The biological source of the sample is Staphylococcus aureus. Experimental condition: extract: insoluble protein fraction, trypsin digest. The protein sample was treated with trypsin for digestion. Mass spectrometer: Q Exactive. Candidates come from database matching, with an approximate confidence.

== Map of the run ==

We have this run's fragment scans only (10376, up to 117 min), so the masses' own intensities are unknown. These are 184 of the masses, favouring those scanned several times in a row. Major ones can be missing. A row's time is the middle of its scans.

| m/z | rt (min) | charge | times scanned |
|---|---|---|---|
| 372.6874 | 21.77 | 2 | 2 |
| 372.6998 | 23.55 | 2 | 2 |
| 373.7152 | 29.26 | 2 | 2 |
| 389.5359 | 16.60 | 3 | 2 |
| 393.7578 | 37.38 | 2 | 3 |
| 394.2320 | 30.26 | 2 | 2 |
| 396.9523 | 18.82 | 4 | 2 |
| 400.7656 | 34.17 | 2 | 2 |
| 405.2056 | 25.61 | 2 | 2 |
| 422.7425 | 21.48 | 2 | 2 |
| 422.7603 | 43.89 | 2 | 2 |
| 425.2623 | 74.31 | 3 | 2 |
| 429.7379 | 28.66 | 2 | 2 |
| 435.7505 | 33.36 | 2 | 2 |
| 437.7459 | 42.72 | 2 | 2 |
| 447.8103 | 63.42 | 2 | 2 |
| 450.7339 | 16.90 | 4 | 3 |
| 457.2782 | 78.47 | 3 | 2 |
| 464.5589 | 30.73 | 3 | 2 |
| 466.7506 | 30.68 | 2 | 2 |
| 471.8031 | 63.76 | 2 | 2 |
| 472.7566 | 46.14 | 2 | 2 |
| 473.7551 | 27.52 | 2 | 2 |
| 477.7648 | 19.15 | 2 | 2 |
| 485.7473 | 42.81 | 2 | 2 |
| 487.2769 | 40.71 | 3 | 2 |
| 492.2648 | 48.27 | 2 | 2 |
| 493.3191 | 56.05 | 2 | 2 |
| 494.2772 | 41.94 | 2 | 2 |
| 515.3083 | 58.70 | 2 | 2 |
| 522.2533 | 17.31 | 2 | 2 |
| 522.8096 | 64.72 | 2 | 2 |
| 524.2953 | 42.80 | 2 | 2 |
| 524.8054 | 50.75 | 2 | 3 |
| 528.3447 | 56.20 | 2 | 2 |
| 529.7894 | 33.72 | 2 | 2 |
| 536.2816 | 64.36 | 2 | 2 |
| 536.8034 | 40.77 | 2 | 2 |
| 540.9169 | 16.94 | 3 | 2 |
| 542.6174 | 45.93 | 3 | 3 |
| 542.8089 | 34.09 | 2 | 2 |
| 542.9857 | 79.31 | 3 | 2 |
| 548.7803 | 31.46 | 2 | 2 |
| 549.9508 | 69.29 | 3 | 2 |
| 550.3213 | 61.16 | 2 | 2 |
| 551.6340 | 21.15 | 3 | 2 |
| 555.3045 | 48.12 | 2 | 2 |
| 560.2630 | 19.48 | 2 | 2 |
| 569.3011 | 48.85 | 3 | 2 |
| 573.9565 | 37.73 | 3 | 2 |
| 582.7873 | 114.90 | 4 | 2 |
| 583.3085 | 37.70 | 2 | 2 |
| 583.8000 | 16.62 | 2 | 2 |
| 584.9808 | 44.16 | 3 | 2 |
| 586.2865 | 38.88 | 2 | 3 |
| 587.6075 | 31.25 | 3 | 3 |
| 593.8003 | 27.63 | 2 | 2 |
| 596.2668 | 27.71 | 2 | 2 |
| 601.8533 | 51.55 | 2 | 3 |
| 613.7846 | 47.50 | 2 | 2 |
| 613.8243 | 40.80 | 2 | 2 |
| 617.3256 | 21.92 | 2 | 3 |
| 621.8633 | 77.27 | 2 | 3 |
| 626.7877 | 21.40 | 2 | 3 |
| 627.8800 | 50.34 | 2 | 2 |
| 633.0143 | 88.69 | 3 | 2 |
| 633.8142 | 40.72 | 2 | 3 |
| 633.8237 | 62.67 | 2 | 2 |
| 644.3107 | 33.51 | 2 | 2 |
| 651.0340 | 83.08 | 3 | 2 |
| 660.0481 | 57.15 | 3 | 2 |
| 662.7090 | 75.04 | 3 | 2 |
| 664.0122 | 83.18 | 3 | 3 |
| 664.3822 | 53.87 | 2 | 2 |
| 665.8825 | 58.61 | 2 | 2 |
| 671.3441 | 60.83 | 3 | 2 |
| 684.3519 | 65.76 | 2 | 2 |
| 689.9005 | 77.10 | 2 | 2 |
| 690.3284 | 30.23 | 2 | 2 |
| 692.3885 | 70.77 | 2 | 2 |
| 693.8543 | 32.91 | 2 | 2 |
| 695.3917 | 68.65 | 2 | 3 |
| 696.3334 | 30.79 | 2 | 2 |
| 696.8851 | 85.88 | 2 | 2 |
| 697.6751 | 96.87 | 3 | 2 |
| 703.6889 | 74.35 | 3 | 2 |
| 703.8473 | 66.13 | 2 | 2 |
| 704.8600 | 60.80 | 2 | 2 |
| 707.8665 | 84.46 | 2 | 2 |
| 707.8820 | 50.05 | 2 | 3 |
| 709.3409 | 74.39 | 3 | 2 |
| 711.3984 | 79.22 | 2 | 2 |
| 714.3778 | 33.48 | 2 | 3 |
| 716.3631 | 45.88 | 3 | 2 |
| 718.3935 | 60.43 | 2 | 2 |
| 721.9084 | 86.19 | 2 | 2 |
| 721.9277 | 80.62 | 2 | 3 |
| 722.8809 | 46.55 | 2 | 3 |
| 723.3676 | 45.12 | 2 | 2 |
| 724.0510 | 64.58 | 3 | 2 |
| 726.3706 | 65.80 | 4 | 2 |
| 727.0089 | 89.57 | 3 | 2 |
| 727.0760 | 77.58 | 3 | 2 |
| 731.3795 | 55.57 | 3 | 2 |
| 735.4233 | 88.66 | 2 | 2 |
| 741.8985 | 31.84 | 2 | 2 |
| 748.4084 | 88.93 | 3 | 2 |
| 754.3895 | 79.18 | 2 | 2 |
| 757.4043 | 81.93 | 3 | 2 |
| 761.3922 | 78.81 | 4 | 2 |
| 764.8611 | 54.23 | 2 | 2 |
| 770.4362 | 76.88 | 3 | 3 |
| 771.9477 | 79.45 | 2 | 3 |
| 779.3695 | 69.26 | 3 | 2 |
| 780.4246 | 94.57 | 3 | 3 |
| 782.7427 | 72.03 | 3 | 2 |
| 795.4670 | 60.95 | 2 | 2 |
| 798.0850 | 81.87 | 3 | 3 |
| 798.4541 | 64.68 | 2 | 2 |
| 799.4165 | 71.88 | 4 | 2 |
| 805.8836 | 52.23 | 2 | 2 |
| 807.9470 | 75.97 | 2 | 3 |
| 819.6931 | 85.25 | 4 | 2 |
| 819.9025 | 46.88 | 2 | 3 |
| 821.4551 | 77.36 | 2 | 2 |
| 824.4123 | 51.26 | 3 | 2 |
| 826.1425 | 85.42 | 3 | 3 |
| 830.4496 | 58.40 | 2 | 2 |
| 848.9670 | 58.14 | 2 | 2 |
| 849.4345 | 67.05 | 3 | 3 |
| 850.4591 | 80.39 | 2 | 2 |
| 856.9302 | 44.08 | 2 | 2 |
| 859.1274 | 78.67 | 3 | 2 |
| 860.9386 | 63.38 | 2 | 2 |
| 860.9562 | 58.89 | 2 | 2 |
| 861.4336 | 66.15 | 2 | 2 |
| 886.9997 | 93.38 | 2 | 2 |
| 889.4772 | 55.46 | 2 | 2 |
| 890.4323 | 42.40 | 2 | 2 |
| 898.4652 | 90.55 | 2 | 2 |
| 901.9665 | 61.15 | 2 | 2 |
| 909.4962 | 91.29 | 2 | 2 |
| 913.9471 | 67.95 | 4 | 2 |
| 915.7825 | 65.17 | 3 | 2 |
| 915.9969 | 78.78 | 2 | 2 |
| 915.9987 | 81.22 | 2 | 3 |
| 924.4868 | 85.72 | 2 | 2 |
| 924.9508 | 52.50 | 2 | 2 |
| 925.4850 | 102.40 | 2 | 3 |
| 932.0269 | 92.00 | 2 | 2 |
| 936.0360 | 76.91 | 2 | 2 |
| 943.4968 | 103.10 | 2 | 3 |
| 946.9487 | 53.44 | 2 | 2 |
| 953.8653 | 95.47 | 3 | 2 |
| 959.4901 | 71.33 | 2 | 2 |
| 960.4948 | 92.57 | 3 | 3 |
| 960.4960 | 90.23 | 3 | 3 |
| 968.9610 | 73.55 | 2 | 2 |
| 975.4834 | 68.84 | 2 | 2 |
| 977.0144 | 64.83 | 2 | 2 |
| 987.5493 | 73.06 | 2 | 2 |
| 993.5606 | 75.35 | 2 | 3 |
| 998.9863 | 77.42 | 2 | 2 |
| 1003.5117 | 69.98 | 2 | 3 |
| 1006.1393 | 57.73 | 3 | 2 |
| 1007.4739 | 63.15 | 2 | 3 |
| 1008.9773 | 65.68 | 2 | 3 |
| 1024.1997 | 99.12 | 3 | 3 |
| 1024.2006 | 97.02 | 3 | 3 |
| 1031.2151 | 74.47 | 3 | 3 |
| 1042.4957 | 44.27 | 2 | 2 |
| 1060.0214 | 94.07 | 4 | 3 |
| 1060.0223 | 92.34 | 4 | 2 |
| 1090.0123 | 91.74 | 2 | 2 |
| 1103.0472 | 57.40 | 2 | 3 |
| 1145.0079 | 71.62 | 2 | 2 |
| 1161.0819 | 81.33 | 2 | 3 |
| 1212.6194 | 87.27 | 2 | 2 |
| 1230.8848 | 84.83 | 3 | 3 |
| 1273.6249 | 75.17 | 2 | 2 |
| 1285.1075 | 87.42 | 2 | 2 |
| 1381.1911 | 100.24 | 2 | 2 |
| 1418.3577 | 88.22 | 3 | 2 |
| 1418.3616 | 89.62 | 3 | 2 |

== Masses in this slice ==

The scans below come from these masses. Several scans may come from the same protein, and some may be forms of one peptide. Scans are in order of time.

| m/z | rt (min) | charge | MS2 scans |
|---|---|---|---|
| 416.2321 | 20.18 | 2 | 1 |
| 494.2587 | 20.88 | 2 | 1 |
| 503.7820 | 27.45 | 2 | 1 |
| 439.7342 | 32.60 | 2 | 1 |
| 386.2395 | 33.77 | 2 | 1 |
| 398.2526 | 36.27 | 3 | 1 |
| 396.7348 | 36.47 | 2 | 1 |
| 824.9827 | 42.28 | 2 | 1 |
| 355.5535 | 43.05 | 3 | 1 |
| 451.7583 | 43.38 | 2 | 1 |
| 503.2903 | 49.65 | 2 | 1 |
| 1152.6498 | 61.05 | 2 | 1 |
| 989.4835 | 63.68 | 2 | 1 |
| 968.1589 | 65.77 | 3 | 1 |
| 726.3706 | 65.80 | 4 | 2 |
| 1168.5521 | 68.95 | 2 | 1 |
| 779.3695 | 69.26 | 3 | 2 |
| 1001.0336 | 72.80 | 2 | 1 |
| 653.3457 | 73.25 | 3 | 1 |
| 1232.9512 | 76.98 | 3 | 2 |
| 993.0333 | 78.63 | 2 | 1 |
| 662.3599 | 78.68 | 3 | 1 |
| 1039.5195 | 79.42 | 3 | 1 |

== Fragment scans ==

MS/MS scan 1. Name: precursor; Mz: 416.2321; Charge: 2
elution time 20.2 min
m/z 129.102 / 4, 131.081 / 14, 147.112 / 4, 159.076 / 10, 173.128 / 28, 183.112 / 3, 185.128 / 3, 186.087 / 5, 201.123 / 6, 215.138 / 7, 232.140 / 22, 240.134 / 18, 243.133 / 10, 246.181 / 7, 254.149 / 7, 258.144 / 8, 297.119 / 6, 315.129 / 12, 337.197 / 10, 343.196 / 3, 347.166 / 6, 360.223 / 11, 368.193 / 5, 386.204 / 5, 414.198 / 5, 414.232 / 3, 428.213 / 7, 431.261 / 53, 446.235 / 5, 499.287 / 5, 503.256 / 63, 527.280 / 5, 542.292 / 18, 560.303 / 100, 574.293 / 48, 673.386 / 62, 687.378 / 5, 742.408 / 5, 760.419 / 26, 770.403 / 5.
Fragment matches: 147.112 = y1+ +K | 246.181 = y2+ +V | 360.223 = y3+ +N | 431.261 = y4+ +A | 560.303 = y5+ +E | 673.386 = y6+ +L | 337.197 = y6++ | 760.419 = y7+ +S | 159.076 = b2+ +AS | 129.102 = y1-H2O+ | 343.196 = y3-NH3+ | 414.232 = y4-NH3+ | 542.292 = y5-H2O+ | 742.408 = y7-H2O+ | 254.149 = b3-H2O+ | 131.081 = a2+ | 173.128 = int. SL-CO | 183.112 = int. SL-H2O | 186.087 = int. AN | 201.123 = int. SL | 215.138 = int. LE-CO | 243.133 = int. LE | 297.119 = int. EAN-H2O | 315.129 = int. EAN | 414.198 = int. EANV | 428.213 = int. LEAN
Leading candidate: ASLEANVK
Certainty: 99%
Likely co-fragmented peptide: GSLAGVDGR, charge 2, m/z 416.22; its peaks: 232.140 = y2+ | 258.144 = b3+ | 347.166 = y3+ | 386.204 = b5+ | 446.235 = y4+ | 503.256 = y5+ | 574.293 = y6+ | 687.378 = y7+

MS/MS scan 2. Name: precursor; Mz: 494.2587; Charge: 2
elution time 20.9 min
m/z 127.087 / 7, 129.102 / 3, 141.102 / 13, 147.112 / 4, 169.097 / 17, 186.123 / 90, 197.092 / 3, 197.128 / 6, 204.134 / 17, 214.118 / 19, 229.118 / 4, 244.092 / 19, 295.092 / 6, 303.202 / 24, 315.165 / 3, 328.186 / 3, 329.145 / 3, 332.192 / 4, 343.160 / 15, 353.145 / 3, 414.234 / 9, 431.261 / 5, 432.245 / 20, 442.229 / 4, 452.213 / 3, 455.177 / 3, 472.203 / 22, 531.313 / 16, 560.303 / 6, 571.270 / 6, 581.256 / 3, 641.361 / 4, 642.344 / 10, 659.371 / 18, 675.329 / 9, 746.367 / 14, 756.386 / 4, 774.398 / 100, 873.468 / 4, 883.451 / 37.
Fragment matches: 147.112 = y1+ +K | 204.134 = y2+ +G | 303.202 = y3+ +V | 432.245 = y4+ +E | 531.313 = y5+ +V | 659.371 = y6+ +Q | 774.398 = y7+ +D | 873.468 = y8+ +V | 214.118 = b2+ +NV | 329.145 = b3+ +D | 129.102 = y1-H2O+ | 414.234 = y4-H2O+ | 641.361 = y6-H2O+ | 642.344 = y6-NH3+ | 756.386 = y7-H2O+ | 197.092 = b2-NH3+ | 186.123 = a2+ | 229.118 = int. VE | 244.092 = int. DQ | 328.186 = int. VEV | 343.160 = int. VDQ | 442.229 = int. VDQV | 472.203 = int. DQVE
Leading candidate: NVDQVEVGK
Certainty: 99%

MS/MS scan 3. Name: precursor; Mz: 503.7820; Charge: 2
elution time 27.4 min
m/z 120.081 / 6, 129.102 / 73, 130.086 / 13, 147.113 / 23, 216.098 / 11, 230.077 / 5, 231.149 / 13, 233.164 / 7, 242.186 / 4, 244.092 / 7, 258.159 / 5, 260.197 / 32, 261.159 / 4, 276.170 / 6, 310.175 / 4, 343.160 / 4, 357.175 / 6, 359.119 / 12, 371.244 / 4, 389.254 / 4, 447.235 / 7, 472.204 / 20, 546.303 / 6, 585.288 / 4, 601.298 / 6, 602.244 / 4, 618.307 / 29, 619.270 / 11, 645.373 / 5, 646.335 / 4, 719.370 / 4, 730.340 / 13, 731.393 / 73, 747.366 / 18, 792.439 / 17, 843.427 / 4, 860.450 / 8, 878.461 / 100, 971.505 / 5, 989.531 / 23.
Fragment matches: 147.113 = y1+ +K | 260.197 = y2+ +L | 618.307 = y5+ +DNE | 731.393 = y6+ +I | 878.461 = y7+ +F | 276.170 = b2+ +KF | 389.254 = b3+ +I | 747.366 = b6+ +DNE | 860.450 = b7+ +L | 129.102 = y1-H2O+ | 130.086 = y1-NH3+ | 242.186 = y2-H2O+ | 258.159 = b2-H2O+ | 371.244 = b3-H2O+ | 601.298 = b5-NH3+ | 730.340 = b6-NH3+ | 843.427 = b7-NH3+ | 719.370 = a6+ | 230.077 = int. DN | 233.164 = int. FI-CO | 244.092 = int. NE | 261.159 = int. FI | 343.160 = int. IDN | 357.175 = int. NEL | 359.119 = int. DNE | 472.204 = int. IDNE | 120.081 = immonium F
Leading candidate: KFIDNELK
Certainty: 99%
Likely co-fragmented peptide: SQFVVHYK, charge 2, m/z 504.27; its peaks: 216.098 = b2+ | 310.175 = y2+ | 447.235 = y3+ | 546.303 = y4+ | 645.373 = y5+ | 792.439 = y6+

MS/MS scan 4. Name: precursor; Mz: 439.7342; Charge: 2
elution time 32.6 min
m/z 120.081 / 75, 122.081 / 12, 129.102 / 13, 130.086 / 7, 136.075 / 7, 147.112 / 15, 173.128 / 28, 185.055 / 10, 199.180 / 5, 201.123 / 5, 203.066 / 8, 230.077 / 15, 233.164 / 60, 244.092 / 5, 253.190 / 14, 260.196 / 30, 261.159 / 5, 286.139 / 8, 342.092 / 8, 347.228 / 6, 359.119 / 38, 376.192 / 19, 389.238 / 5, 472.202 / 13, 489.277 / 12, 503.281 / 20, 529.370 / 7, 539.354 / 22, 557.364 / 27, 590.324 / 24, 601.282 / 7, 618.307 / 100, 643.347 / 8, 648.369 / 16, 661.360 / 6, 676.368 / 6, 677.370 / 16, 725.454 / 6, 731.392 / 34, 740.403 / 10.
Relative to scan 3, the neutral mass is about 128.10 Da lighter. Shared peaks include scan 3's y1+, y2+, y5+ and y6+. Moved by the same mass: that scan's b3+ to 261.159 (b2+ here).
Fragment matches: 147.112 = y1+ +K | 260.196 = y2+ +L | 389.238 = y3+ +E | 503.281 = y4+ +N | 618.307 = y5+ +D | 731.392 = y6+ +I | 261.159 = b2+ +FI | 129.102 = y1-H2O+ | 130.086 = y1-NH3+ | 601.282 = y5-NH3+ | 233.164 = a2+ | 230.077 = int. DN | 244.092 = int. NE | 359.119 = int. DNE | 472.202 = int. IDNE | 120.081 = immonium F
Leading candidate: FIDNELK
Certainty: 99%

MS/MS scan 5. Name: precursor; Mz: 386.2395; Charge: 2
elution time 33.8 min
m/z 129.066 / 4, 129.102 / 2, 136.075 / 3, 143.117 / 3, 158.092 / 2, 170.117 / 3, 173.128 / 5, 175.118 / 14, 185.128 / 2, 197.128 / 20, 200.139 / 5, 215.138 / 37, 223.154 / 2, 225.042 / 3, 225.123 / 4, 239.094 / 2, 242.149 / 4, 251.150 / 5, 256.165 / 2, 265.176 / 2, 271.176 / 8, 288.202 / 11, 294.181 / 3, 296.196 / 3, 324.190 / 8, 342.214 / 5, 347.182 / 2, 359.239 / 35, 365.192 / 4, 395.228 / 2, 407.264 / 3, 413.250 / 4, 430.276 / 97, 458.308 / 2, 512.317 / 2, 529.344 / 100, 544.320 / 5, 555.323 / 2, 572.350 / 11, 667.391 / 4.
Fragment matches: 175.118 = y1+ +R | 288.202 = y2+ +L | 359.239 = y3+ +A | 430.276 = y4+ +A | 529.344 = y5+ +V | 265.176 = y5++ | 158.092 = y1-NH3+ | 271.176 = y2-NH3+ | 342.214 = y3-NH3+ | 413.250 = y4-NH3+ | 512.317 = y5-NH3+ | 225.123 = b2-H2O+ | 324.190 = b3-H2O+ | 395.228 = b4-H2O+ | 215.138 = a2+ | 185.128 = int. AL | 242.149 = int. VAA | 256.165 = int. AAL
Leading candidate: EIVAALR
Certainty: 99%

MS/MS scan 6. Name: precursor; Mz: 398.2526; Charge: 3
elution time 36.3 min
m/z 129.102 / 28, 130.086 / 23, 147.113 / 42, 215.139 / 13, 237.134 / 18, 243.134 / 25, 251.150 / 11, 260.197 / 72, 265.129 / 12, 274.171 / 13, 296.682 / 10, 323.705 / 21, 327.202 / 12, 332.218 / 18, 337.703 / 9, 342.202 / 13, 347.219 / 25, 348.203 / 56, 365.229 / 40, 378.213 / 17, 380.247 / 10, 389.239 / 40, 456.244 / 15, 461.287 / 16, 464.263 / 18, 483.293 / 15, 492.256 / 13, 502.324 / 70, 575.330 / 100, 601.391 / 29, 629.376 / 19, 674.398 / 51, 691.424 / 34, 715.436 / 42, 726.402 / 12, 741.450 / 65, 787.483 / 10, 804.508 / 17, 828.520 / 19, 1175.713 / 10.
Fragment matches: 147.113 = y1+ +K | 260.197 = y2+ +I | 389.239 = y3+ +E | 502.324 = y4+ +I | 601.391 = y5+ +V | 715.436 = y6+ +N | 828.520 = y7+ +I | 483.293 = y8++ +H | 365.229 = b3+ +KVH | 296.682 = b5++ +IN | 691.424 = b6+ +V | 804.508 = b7+ +I | 129.102 = y1-H2O+ | 130.086 = y1-NH3+ | 347.219 = b3-H2O+ | 348.203 = b3-NH3+ | 461.287 = b4-NH3+ | 575.330 = b5-NH3+ | 674.398 = b6-NH3+ | 337.703 = b6-NH3++ | 787.483 = b7-NH3+ | 215.139 = int. IE-CO | 237.134 = int. VH | 243.134 = int. IE | 251.150 = int. HI | 327.202 = int. INV | 342.202 = int. VIE | 456.244 = int. NVIE | 464.263 = int. VHIN
Leading candidate: KVHINVIEIK
Certainty: 99%

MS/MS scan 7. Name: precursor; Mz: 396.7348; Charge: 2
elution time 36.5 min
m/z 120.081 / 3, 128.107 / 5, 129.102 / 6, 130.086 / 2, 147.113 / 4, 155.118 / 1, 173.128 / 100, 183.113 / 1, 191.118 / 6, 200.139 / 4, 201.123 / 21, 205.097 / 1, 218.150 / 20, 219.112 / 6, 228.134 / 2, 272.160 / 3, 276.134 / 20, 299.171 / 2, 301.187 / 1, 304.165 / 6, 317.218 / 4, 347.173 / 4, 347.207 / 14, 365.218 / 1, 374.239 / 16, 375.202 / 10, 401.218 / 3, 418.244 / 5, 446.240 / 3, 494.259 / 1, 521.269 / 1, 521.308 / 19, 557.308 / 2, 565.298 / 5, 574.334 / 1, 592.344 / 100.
Fragment matches: 147.113 = y1+ +K | 218.150 = y2+ +A | 317.218 = y3+ +V | 374.239 = y4+ +G | 521.308 = y5+ +F | 592.344 = y6+ +A | 201.123 = b2+ +SI | 272.160 = b3+ +A | 129.102 = y1-H2O+ | 130.086 = y1-NH3+ | 200.139 = y2-H2O+ | 183.113 = b2-H2O+ | 401.218 = b4-H2O+ | 557.308 = b6-H2O+ | 173.128 = a2+ | 191.118 = int. AF-CO | 205.097 = int. FG | 219.112 = int. AF | 228.134 = int. GVA | 276.134 = int. AFG | 304.165 = int. FGV | 375.202 = int. AFGV | 120.081 = immonium F
Leading candidate: SIAFGVAK
Certainty: 99%

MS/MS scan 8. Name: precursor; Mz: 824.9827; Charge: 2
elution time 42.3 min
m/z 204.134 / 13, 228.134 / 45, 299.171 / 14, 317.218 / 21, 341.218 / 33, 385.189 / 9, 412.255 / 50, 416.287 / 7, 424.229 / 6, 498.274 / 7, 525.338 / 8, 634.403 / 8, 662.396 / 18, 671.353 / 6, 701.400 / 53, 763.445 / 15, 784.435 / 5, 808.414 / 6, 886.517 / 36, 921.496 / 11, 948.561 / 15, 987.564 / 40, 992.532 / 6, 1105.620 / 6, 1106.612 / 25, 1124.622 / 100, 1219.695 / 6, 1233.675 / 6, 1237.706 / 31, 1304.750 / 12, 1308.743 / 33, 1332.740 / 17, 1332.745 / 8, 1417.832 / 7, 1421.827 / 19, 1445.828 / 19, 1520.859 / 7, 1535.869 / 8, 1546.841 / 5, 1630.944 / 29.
Fragment matches: 204.134 = y2+ +GK | 317.218 = y3+ +I | 416.287 = y4+ +V | 701.400 = y7+ +PGM | 886.517 = y9+ +GK | 987.564 = y10+ +T | 1124.622 = y11+ +H | 1237.706 = y12+ +I | 1308.743 = y13+ +A | 1421.827 = y14+ +I | 1535.869 = y15+ +N | 228.134 = b2+ +IN | 341.218 = b3+ +I | 412.255 = b4+ +A | 525.338 = b5+ +I | 662.396 = b6+ +H | 763.445 = b7+ +T | 948.561 = b9+ +GK | 1233.675 = b12+ +PGM | 1332.745 = b13+ +V | 1445.828 = b14+ +I | 1106.612 = y11-H2O+ | 1219.695 = y12-H2O+ | 634.403 = a6+ | 1304.750 = a13+ | 1417.832 = a14+ | 299.171 = int. NIA | 385.189 = int. PGMV | 424.229 = int. HTGK | 498.274 = int. PGMVI
Leading candidate: INIAIHTGKPGMVIGK
Certainty: 99%

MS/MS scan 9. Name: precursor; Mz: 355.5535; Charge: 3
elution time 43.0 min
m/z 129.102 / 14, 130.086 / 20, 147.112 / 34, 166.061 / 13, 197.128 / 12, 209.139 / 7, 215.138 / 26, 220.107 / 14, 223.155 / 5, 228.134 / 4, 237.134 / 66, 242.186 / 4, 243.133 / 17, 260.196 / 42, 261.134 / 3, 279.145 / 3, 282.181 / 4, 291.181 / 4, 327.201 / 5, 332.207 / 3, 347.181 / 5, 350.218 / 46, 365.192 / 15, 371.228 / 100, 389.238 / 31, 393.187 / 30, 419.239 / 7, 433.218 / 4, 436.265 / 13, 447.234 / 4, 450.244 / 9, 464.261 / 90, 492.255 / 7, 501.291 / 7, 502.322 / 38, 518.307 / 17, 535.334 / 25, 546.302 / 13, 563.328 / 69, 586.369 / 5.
Against scan 6, the neutral mass is about 128.10 Da lighter. Shared peaks include scan 6's y1+, y2+, y3+ and y4+. Moved by the same mass: that scan's b3+ to 237.134 (b2+ here), b6+ to 563.328 (b5+ here).
Fragment matches: 147.112 = y1+ +K | 260.196 = y2+ +I | 389.238 = y3+ +E | 502.322 = y4+ +I | 237.134 = b2+ +VH | 350.218 = b3+ +I | 464.261 = b4+ +N | 563.328 = b5+ +V | 129.102 = y1-H2O+ | 130.086 = y1-NH3+ | 242.186 = y2-H2O+ | 371.228 = y3-H2O+ | 332.207 = b3-H2O+ | 447.234 = b4-NH3+ | 546.302 = b5-NH3+ | 209.139 = a2+ | 436.265 = a4+ | 535.334 = a5+ | 215.138 = int. IE-CO | 228.134 = int. IN | 243.133 = int. IE | 327.201 = int. INV | 365.192 = int. HIN
Leading candidate: VHINVIEIK
Certainty: 99%

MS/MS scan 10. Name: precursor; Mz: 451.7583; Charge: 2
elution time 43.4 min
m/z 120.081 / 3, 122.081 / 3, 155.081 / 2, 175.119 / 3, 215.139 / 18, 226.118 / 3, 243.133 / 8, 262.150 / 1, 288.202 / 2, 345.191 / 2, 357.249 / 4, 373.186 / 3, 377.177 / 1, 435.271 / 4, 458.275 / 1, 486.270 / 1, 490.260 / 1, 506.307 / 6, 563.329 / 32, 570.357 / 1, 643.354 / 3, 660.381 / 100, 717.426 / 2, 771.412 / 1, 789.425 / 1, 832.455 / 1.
Fragment matches: 175.119 = y1+ +R | 288.202 = y2+ +I | 435.271 = y3+ +F | 506.307 = y4+ +A | 563.329 = y5+ +G | 660.381 = y6+ +P | 789.425 = y7+ +E | 243.133 = b2+ +IE | 643.354 = y6-NH3+ | 771.412 = y7-H2O+ | 215.139 = a2+ | 155.081 = int. PG | 226.118 = int. PGA | 373.186 = int. PGAF | 486.270 = int. PGAFI | 120.081 = immonium F
Leading candidate: IEPGAFIR
Certainty: 99%
Likely co-fragmented peptide: ADFNVPLK, charge 2, m/z 452.25; its peaks: 357.249 = y3+ | 570.357 = y5+ | 717.426 = y6+ | 832.455 = y7+

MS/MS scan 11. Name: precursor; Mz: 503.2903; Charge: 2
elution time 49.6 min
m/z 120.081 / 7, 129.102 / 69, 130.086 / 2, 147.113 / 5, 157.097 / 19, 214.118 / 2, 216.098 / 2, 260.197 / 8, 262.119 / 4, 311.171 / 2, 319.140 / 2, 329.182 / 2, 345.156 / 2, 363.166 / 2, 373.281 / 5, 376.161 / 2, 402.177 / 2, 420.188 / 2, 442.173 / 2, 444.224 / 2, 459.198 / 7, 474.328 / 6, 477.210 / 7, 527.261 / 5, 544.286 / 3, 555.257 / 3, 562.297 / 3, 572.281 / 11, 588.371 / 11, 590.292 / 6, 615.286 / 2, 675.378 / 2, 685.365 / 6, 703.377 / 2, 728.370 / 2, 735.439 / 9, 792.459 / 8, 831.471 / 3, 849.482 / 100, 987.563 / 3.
Fragment matches: 147.113 = y1+ +K | 260.197 = y2+ +L | 373.281 = y3+ +I | 474.328 = y4+ +T | 588.371 = y5+ +N | 735.439 = y6+ +F | 792.459 = y7+ +G | 849.482 = y8+ +G | 157.097 = b2+ +GV | 214.118 = b3+ +G | 130.086 = y1-NH3+ | 831.471 = y8-H2O+ | 615.286 = b7-H2O+ | 728.370 = b8-H2O+ | 129.102 = a2+ | 216.098 = int. NT | 262.119 = int. FN | 311.171 = int. NTI-H2O | 319.140 = int. GFN | 329.182 = int. NTI | 345.156 = int. FNT-H2O | 363.166 = int. FNT | 376.161 = int. GGFN | 420.188 = int. GFNT | 120.081 = immonium F
Leading candidate: GVGGFNTILK
Certainty: 99%

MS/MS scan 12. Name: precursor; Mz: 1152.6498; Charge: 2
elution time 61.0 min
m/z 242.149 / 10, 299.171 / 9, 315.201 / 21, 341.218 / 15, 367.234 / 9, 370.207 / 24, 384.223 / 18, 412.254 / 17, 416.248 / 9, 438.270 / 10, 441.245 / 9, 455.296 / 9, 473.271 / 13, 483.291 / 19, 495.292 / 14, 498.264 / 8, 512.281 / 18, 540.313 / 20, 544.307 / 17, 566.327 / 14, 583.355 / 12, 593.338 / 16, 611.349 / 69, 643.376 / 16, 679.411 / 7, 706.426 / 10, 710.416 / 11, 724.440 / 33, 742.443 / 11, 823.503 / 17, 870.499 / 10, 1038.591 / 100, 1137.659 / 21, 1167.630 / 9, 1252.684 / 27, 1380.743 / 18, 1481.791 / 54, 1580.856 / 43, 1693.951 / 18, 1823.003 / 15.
Fragment matches: 315.201 = y3+ +PAK | 416.248 = y4+ +T | 473.271 = y5+ +G | 544.307 = y6+ +A | 643.376 = y7+ +V | 742.443 = y8+ +V | 870.499 = y10+ +GA | 1038.591 = y12+ +PA | 1137.659 = y13+ +V | 1252.684 = y14+ +D | 1380.743 = y15+ +Q | 1481.791 = y16+ +T | 1580.856 = y17+ +V | 1693.951 = y18+ +I | 242.149 = b3+ +GAI | 341.218 = b4+ +V | 412.254 = b5+ +A | 483.291 = b6+ +A | 540.313 = b7+ +G | 611.349 = b8+ +A | 724.440 = b9+ +I | 823.503 = b10+ +V | 1167.630 = b13+ +TQD | 593.338 = b8-H2O+ | 706.426 = b9-H2O+ | 455.296 = a6+ | 583.355 = a8+ | 299.171 = int. VAAG | 495.292 = int. PAGAVV
Leading candidate: GAIVAAGAIVTQDVPAGAVVAGTPAK
Certainty: 99%

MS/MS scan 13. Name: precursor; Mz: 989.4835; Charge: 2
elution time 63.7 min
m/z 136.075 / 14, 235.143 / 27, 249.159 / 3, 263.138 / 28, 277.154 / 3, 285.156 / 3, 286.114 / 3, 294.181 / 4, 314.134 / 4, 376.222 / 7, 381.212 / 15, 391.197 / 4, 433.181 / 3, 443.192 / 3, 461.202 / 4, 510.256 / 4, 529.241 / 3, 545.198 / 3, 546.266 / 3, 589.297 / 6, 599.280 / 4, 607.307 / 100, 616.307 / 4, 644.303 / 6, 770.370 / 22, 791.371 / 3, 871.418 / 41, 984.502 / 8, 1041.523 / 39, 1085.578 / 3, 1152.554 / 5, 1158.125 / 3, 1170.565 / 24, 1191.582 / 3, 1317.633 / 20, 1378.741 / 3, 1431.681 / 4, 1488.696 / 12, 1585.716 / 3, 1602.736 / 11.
Fragment matches: 294.181 = y2+ +FK | 381.212 = y3+ +S | 510.256 = y4+ +E | 607.307 = y5+ +P | 770.370 = y6+ +Y | 871.418 = y7+ +T | 984.502 = y8+ +I | 1041.523 = y9+ +G | 1170.565 = y10+ +E | 1317.633 = y11+ +F | 1431.681 = y12+ +N | 1488.696 = y13+ +G | 1602.736 = y14+ +N | 263.138 = b2+ +VY | 376.222 = b3+ +L | 277.154 = y2-NH3+ | 589.297 = y5-H2O+ | 1152.554 = y10-H2O+ | 1585.716 = y14-NH3+ | 644.303 = b6-NH3+ | 791.371 = b7-NH3+ | 235.143 = a2+ | 285.156 = int. LNG | 286.114 = int. NGN | 314.134 = int. PES | 391.197 = int. YLN | 433.181 = int. NGNF | 461.202 = int. PESF | 136.075 = immonium Y
Leading candidate: VYLNGNFEGITYPESFK
Certainty: 99%

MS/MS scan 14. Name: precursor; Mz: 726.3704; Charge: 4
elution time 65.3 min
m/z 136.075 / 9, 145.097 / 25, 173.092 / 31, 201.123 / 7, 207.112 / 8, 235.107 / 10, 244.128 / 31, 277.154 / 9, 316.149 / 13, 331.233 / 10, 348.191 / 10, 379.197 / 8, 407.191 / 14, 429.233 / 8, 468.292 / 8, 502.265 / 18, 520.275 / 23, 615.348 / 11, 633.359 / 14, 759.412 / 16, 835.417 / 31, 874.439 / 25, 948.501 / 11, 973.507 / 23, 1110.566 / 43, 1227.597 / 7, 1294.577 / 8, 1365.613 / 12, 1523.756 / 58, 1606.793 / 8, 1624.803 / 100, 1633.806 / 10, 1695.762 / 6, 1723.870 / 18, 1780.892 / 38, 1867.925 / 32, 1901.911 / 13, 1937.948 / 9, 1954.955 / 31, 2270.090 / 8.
Fragment matches: 331.233 = y3+ +AIK | 468.292 = y4+ +H | 759.412 = y7+ +SGF | 874.439 = y8+ +D | 973.507 = y9+ +V | 1110.566 = y10+ +H | 1523.756 = y14+ | 1624.803 = y15+ +T | 1723.870 = y16+ +V | 1780.892 = y17+ +G | 1867.925 = y18+ +S | 1954.955 = y19+ +S | 2270.090 = y22+ +SDL | 173.092 = b2+ +TA | 244.128 = b3+ +A | 407.191 = b4+ +Y | 520.275 = b5+ +L | 633.359 = b6+ +L | 835.417 = b8+ +SD | 948.501 = b9+ +L | 1606.793 = y15-H2O+ | 502.265 = b5-H2O+ | 615.348 = b6-H2O+ | 145.097 = a2+ | 379.197 = a4+ | 201.123 = int. LS | 207.112 = int. AY-CO | 235.107 = int. AY | 277.154 = int. YL | 316.149 = int. LSD | 348.191 = int. AYL | 429.233 = int. LLSD | 136.075 = immonium Y
Leading candidate: TAAYLLSDLSSGVTGENIHVDSGFHAIK
Certainty: 99%

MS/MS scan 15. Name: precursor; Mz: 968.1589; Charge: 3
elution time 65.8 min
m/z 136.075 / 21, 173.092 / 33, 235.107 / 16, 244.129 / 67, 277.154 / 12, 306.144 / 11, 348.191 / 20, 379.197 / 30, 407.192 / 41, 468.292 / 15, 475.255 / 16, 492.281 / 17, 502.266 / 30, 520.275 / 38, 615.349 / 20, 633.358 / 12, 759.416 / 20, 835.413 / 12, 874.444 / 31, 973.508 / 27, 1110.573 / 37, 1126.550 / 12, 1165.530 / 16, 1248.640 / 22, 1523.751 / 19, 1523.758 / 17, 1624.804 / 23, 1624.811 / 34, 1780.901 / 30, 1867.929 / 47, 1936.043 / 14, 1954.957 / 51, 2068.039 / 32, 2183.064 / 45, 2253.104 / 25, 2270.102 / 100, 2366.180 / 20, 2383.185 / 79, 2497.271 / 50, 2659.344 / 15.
Same neutral mass as scan 14, at another charge and at about the same time. Shared peaks include that scan's y9+, y10+, y14+, y15+, y17+, y18+, y19+ and y22+.
Fragment matches: 468.292 = y4+ | 759.416 = y7+ +SGF | 874.444 = y8+ +D | 973.508 = y9+ +V | 1110.573 = y10+ +H | 1523.758 = y14+ | 1624.804 = y15+ +T | 1780.901 = y17+ +GV | 1867.929 = y18+ +S | 1954.957 = y19+ +S | 2068.039 = y20+ +L | 2183.064 = y21+ +D | 2270.102 = y22+ +S | 2383.185 = y23+ +L | 1248.640 = y24++ +L | 2659.344 = y25+ +Y | 173.092 = b2+ +TA | 244.129 = b3+ +A | 407.192 = b4+ +Y | 520.275 = b5+ +L | 633.358 = b6+ +L | 835.413 = b8+ +SD | 1126.550 = y22-H2O++ | 502.266 = b5-H2O+ | 615.349 = b6-H2O+ | 379.197 = a4+ | 492.281 = a5+ | 235.107 = int. AY | 277.154 = int. YL | 306.144 = int. AAY | 348.191 = int. AYL | 136.075 = immonium Y
Leading candidate: TAAYLLSDLSSGVTGENIHVDSGFHAIK
Certainty: 99%

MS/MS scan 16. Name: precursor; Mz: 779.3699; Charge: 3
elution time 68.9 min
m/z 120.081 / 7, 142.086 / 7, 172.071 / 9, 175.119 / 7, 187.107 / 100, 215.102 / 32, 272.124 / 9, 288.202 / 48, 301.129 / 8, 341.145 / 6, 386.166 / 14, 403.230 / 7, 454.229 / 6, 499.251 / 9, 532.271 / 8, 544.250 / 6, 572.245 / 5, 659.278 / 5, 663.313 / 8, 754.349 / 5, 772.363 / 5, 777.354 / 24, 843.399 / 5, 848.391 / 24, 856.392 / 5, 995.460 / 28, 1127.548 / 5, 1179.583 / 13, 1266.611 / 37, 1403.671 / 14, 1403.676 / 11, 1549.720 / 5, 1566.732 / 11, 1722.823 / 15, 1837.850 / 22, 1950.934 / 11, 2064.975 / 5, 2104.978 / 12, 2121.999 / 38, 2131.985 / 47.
Fragment matches: 175.119 = y1+ +R | 288.202 = y2+ +L | 403.230 = y3+ +D | 532.271 = y4+ +E | 663.313 = y5+ +M | 777.354 = y6+ +N | 848.391 = y7+ +A | 995.460 = y8+ +F | 1179.583 = y10+ +IA | 1266.611 = y11+ +S | 1403.676 = y12+ +H | 1566.732 = y13+ +Y | 1722.823 = y15+ +GV | 1837.850 = y16+ +D | 1950.934 = y17+ +I | 2064.975 = y18+ +N | 2121.999 = y19+ +G | 215.102 = b2+ +DV | 272.124 = b3+ +G | 386.166 = b4+ +N | 499.251 = b5+ +I | 1549.720 = y13-NH3+ | 2104.978 = y19-NH3+ | 187.107 = a2+ | 172.071 = int. GN | 301.129 = int. YH | 120.081 = immonium F
Leading candidate: DVGNIDGVYHSIAFANMEDLR
Certainty: 99%

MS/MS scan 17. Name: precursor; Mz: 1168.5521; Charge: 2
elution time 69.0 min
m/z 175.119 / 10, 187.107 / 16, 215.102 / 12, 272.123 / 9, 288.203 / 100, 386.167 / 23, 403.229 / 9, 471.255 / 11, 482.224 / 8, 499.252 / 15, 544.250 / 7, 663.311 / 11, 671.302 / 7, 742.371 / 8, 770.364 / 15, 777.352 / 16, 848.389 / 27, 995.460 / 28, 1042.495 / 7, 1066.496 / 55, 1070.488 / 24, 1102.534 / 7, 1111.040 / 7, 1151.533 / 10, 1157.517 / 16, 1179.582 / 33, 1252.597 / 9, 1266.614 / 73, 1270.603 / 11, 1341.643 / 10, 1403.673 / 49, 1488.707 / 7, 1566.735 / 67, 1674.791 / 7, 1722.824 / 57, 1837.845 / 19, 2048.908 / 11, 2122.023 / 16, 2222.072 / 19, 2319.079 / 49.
The same neutral mass as scan 16, in a different charge state and at about the same time. The peaks in common include that scan's y7+, y8+, y10+, y11+, y12+, y13+, y15+ and y16+.
Fragment matches: 175.119 = y1+ +R | 288.203 = y2+ +L | 403.229 = y3+ +D | 663.311 = y5+ +ME | 777.352 = y6+ +N | 848.389 = y7+ +A | 995.460 = y8+ +F | 1066.496 = y9+ +A | 1179.582 = y10+ +I | 1266.614 = y11+ +S | 1403.673 = y12+ +H | 1566.735 = y13+ +Y | 1722.824 = y15+ +GV | 1837.845 = y16+ +D | 1111.040 = y20++ | 215.102 = b2+ +DV | 272.123 = b3+ +G | 386.167 = b4+ +N | 499.252 = b5+ +I | 671.302 = b7+ +DG | 770.364 = b8+ +V | 1070.488 = b10+ +YH | 1157.517 = b11+ +S | 1270.603 = b12+ +I | 1341.643 = b13+ +A | 1488.707 = b14+ +F | 2048.908 = b19+ | 1102.534 = y20-NH3++ | 482.224 = b5-NH3+ | 1252.597 = b12-H2O+ | 187.107 = a2+ | 471.255 = a5+ | 742.371 = a8+ | 1042.495 = a10+
Leading candidate: DVGNIDGVYHSIAFANMEDLR
Certainty: 99%

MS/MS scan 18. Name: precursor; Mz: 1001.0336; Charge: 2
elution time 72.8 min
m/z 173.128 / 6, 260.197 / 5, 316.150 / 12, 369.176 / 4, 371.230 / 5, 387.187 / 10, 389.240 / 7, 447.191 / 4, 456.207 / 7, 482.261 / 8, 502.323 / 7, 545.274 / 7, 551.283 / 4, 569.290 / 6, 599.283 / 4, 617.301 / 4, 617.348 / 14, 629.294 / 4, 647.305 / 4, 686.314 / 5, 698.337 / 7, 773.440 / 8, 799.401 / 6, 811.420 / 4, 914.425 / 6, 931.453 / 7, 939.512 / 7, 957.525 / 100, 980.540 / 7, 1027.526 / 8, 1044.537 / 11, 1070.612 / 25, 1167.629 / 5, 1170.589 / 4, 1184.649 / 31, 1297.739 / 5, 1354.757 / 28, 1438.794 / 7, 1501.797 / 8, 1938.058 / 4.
Fragment matches: 260.197 = y2+ +IK | 389.240 = y3+ +E | 502.323 = y4+ +I | 617.348 = y5+ +D | 773.440 = y7+ +GV | 957.525 = y9+ +PS | 1070.612 = y10+ +L | 1184.649 = y11+ +N | 1297.739 = y12+ +L | 1354.757 = y13+ +G | 1501.797 = y14+ +M(+15.99) | 316.150 = b3+ +TVD | 387.187 = b4+ +A | 647.305 = b6+ +LM(+15.99) | 931.453 = b9+ +GLN | 1044.537 = b10+ +L | 371.230 = y3-H2O+ | 939.512 = y9-H2O+ | 1167.629 = y11-NH3+ | 369.176 = b4-H2O+ | 482.261 = b5-H2O+ | 629.294 = b6-H2O+ | 686.314 = b7-H2O+ | 799.401 = b8-H2O+ | 914.425 = b9-NH3+ | 980.540 = b10-CH4SO+ | 173.128 = a2+ | 447.191 = int. DALM(+15.99) | 456.207 = int. PSGVD | 569.290 = int. PSGVDI
Leading candidate: TVDALM(+15.99)GLNLPSGVDIEIK
Certainty: 99%

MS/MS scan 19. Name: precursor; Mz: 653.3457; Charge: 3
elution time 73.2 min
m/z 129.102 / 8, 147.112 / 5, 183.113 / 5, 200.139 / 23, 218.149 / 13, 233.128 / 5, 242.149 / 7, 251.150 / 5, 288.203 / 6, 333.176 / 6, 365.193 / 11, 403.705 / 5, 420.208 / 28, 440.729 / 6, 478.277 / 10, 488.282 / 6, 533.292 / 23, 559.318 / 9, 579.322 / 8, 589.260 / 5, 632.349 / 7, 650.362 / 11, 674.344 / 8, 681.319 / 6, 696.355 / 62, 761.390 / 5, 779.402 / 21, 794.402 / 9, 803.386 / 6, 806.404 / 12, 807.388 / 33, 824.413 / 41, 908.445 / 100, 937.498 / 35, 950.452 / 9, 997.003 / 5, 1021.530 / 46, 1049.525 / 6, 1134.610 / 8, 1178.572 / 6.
Fragment matches: 147.112 = y1+ +K | 218.149 = y2+ +A | 333.176 = y3+ +D | 420.208 = y4+ +S | 533.292 = y5+ +I | 696.355 = y6+ +Y | 824.413 = y7+ +Q | 937.498 = y8+ +I | 365.193 = b3+ +VQH | 478.277 = b4+ +L | 579.322 = b5+ +T | 650.362 = b6+ +A | 779.402 = b7+ +E | 908.445 = b8+ +E | 1021.530 = b9+ +I | 1134.610 = b10+ +I | 129.102 = y1-H2O+ | 806.404 = y7-H2O+ | 807.388 = y7-NH3+ | 403.705 = y7-H2O++ | 632.349 = b6-H2O+ | 761.390 = b7-H2O+ | 200.139 = a2+ | 242.149 = int. IQ | 251.150 = int. HL
Leading candidate: VQHLTAEEIIQYISDAK
Certainty: 99%

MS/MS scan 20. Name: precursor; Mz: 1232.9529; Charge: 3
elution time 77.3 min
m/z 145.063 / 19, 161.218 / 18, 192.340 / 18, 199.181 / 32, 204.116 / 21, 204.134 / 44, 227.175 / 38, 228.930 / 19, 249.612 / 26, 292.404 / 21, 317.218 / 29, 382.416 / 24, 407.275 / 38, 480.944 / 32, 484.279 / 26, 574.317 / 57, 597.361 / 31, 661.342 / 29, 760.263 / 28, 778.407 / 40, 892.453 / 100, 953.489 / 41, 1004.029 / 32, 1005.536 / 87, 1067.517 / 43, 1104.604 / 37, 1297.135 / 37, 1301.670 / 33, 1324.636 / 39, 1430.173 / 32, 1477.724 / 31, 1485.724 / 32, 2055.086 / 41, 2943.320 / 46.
Fragment matches: 204.134 = y2+ +GK | 317.218 = y3+ +I | 574.317 = y5+ +EQ | 778.407 = y7+ +GF | 892.453 = y8+ +N | 1005.536 = y9+ +I | 1104.604 = y10+ +V | 1477.724 = y13+ +DEE | 227.175 = b2+ +LL | 484.279 = b4+ +EQ | 597.361 = b5+ +L | 953.489 = b16++ | 1297.135 = b22++ | 199.181 = a2+
Leading candidate: LLEQLNQPEAHLYQIDVQSDEEVINGFEQIGK
Certainty: 90%

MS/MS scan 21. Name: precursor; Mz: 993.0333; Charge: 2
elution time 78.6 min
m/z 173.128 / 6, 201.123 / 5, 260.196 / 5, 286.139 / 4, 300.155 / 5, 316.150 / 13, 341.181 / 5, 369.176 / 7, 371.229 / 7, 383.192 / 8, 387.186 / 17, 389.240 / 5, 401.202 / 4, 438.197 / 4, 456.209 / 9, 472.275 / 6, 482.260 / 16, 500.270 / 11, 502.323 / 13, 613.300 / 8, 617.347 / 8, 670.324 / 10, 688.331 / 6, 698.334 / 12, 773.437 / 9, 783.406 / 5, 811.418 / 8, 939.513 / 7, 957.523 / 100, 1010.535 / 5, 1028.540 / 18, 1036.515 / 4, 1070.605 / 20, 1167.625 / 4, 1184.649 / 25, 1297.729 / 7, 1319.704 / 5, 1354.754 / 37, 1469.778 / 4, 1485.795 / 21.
Relative to scan 18, the neutral mass is about 16.00 Da lighter. The peaks in common include scan 18's y4+, y5+, y7+, y9+, y10+, y11+, y12+ and y13+. Moved by the same mass: scan 18's b10+ to 1028.540, y14+ to 1485.795.
Fragment matches: 260.196 = y2+ +IK | 389.240 = y3+ +E | 502.323 = y4+ +I | 617.347 = y5+ +D | 773.437 = y7+ +GV | 957.523 = y9+ +PS | 1070.605 = y10+ +L | 1184.649 = y11+ +N | 1297.729 = y12+ +L | 1354.754 = y13+ +G | 1485.795 = y14+ +M | 201.123 = b2+ +TV | 316.150 = b3+ +D | 387.186 = b4+ +A | 500.270 = b5+ +L | 688.331 = b7+ +MG | 1028.540 = b10+ +LNL | 371.229 = y3-H2O+ | 939.513 = y9-H2O+ | 1167.625 = y11-NH3+ | 369.176 = b4-H2O+ | 482.260 = b5-H2O+ | 613.300 = b6-H2O+ | 670.324 = b7-H2O+ | 783.406 = b8-H2O+ | 1010.535 = b10-H2O+ | 173.128 = a2+ | 472.275 = a5+ | 286.139 = int. VDA | 300.155 = int. DAL | 341.181 = int. PSGV | 456.209 = int. PSGVD
Leading candidate: TVDALMGLNLPSGVDIEIK
Certainty: 99%

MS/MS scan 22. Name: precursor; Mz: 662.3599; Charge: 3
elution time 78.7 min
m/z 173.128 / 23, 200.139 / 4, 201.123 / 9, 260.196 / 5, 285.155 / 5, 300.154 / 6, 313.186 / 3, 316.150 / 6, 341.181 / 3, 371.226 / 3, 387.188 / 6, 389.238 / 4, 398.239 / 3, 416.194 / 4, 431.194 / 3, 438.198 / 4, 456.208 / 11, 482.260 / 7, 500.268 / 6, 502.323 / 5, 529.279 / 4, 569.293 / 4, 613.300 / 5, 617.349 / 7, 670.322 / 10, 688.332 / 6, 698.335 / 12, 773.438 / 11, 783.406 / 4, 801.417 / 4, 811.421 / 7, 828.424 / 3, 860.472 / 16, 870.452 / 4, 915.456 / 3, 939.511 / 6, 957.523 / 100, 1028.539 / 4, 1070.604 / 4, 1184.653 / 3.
The same neutral mass as scan 21, in a different charge state and at about the same time. The peaks in common include that scan's y2+, y3+, y4+, y5+, y7+, y9+, y10+ and y11+.
Fragment matches: 260.196 = y2+ +IK | 389.238 = y3+ +E | 502.323 = y4+ +I | 617.349 = y5+ +D | 773.438 = y7+ +GV | 860.472 = y8+ +S | 957.523 = y9+ +P | 1070.604 = y10+ +L | 1184.653 = y11+ +N | 201.123 = b2+ +TV | 316.150 = b3+ +D | 387.188 = b4+ +A | 500.268 = b5+ +L | 688.332 = b7+ +MG | 801.417 = b8+ +L | 915.456 = b9+ +N | 1028.539 = b10+ +L | 371.226 = y3-H2O+ | 939.511 = y9-H2O+ | 482.260 = b5-H2O+ | 613.300 = b6-H2O+ | 670.322 = b7-H2O+ | 783.406 = b8-H2O+ | 173.128 = a2+ | 285.155 = int. GLN | 300.154 = int. DAL | 341.181 = int. PSGV | 398.239 = int. GLNL | 416.194 = int. MGLN | 431.194 = int. DALM | 456.208 = int. PSGVD | 569.293 = int. PSGVDI
Leading candidate: TVDALMGLNLPSGVDIEIK
Certainty: 99%

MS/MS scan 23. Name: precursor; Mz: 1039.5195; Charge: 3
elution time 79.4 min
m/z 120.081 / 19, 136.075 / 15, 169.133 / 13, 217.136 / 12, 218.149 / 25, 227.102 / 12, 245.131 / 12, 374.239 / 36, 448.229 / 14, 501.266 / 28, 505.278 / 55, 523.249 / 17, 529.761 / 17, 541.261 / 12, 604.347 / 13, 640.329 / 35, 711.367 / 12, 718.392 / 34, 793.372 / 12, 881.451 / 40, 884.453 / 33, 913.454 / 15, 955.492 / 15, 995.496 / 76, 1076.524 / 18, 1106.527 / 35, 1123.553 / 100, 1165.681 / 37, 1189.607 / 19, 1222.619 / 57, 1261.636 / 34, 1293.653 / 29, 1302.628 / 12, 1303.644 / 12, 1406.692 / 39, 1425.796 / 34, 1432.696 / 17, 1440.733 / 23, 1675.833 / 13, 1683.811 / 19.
Fragment matches: 218.149 = y2+ +AK | 374.239 = y4+ +GV | 505.278 = y5+ +M | 604.347 = y6+ +V | 718.392 = y7+ +N | 881.451 = y8+ +Y | 995.496 = y9+ +N | 1123.553 = y10+ +Q | 1222.619 = y11+ +V | 1293.653 = y12+ +A | 1440.733 = y13+ +F | 1683.811 = y16+ +GGE | 245.131 = b2+ +LM | 884.453 = b9+ | 955.492 = b10+ +A | 1106.527 = y10-NH3+ | 1302.628 = b13-H2O+ | 217.136 = a2+ | 227.102 = int. PE | 541.261 = int. PEGGSI | 120.081 = immonium F | 136.075 = immonium Y
Leading candidate: LMPEGGSIVATTYLGGEFAVQNYNVMGVAK
Certainty: 99%

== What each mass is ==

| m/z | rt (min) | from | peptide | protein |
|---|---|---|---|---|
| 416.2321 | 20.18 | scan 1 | ASLEANVK | fabI |
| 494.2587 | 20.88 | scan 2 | NVDQVEVGK | fabI |
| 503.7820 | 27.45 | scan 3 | KFIDNELK | rpsC |
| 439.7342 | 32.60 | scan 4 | FIDNELK | rpsC |
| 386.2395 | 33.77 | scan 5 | EIVAALR | dapH |
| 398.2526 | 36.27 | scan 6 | KVHINVIEIK | rpsC |
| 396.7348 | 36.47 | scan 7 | SIAFGVAK | fabI |
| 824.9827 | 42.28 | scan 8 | INIAIHTGKPGMVIGK | rpsC |
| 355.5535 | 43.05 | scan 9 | VHINVIEIK | rpsC |
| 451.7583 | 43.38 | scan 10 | IEPGAFIR | dapH |
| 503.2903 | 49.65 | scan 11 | GVGGFNTILK | fabI |
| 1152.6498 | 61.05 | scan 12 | GAIVAAGAIVTQDVPAGAVVAGTPAK | dapH |
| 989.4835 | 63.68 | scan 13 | VYLNGNFEGITYPESFK | dapH |
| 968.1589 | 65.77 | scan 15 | TAAYLLSDLSSGVTGENIHVDSGFHAIK | fabI |
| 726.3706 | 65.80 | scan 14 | TAAYLLSDLSSGVTGENIHVDSGFHAIK | fabI |
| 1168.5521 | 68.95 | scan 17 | DVGNIDGVYHSIAFANMEDLR | fabI |
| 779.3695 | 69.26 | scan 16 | DVGNIDGVYHSIAFANMEDLR | fabI |
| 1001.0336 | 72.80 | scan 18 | TVDALM(+15.99)GLNLPSGVDIEIK | rpsJ |
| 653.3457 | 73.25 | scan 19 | VQHLTAEEIIQYISDAK | dapH |
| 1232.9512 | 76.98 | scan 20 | LLEQLNQPEAHLYQIDVQSDEEVINGFEQIGK | fabI |
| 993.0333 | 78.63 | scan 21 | TVDALMGLNLPSGVDIEIK | rpsJ |
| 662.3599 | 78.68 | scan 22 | TVDALMGLNLPSGVDIEIK | rpsJ |
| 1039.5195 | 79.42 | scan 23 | LMPEGGSIVATTYLGGEFAVQNYNVMGVAK | fabI |

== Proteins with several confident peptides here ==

- Scans 1, 2, 7, 11, 14, 15, 16, 17, 20 and 23: 8 peptides of Enoyl-[acyl-carrier-protein] reductase [NADPH] (fabI, A0A0H3JRN0). These scans cover residues 19-26, 51-103, 135-172, 200-209 and 220-256 of its 256 residues.
- Scans 3, 4, 6, 8 and 9: 5 peptides of Small ribosomal subunit protein uS3 (rpsC, P66552). These scans cover residues 40-47, 63-78 and 97-106 of its 217 residues.
- Scans 5, 10, 12, 13 and 19: 5 peptides of 2,3,4,5-tetrahydropyridine-2,6-dicarboxylate N-acetyltransferase (dapH, Q9EZ10). These scans cover residues 2-18, 25-41, 95-102, 190-215 and 229-235 of its 239 residues.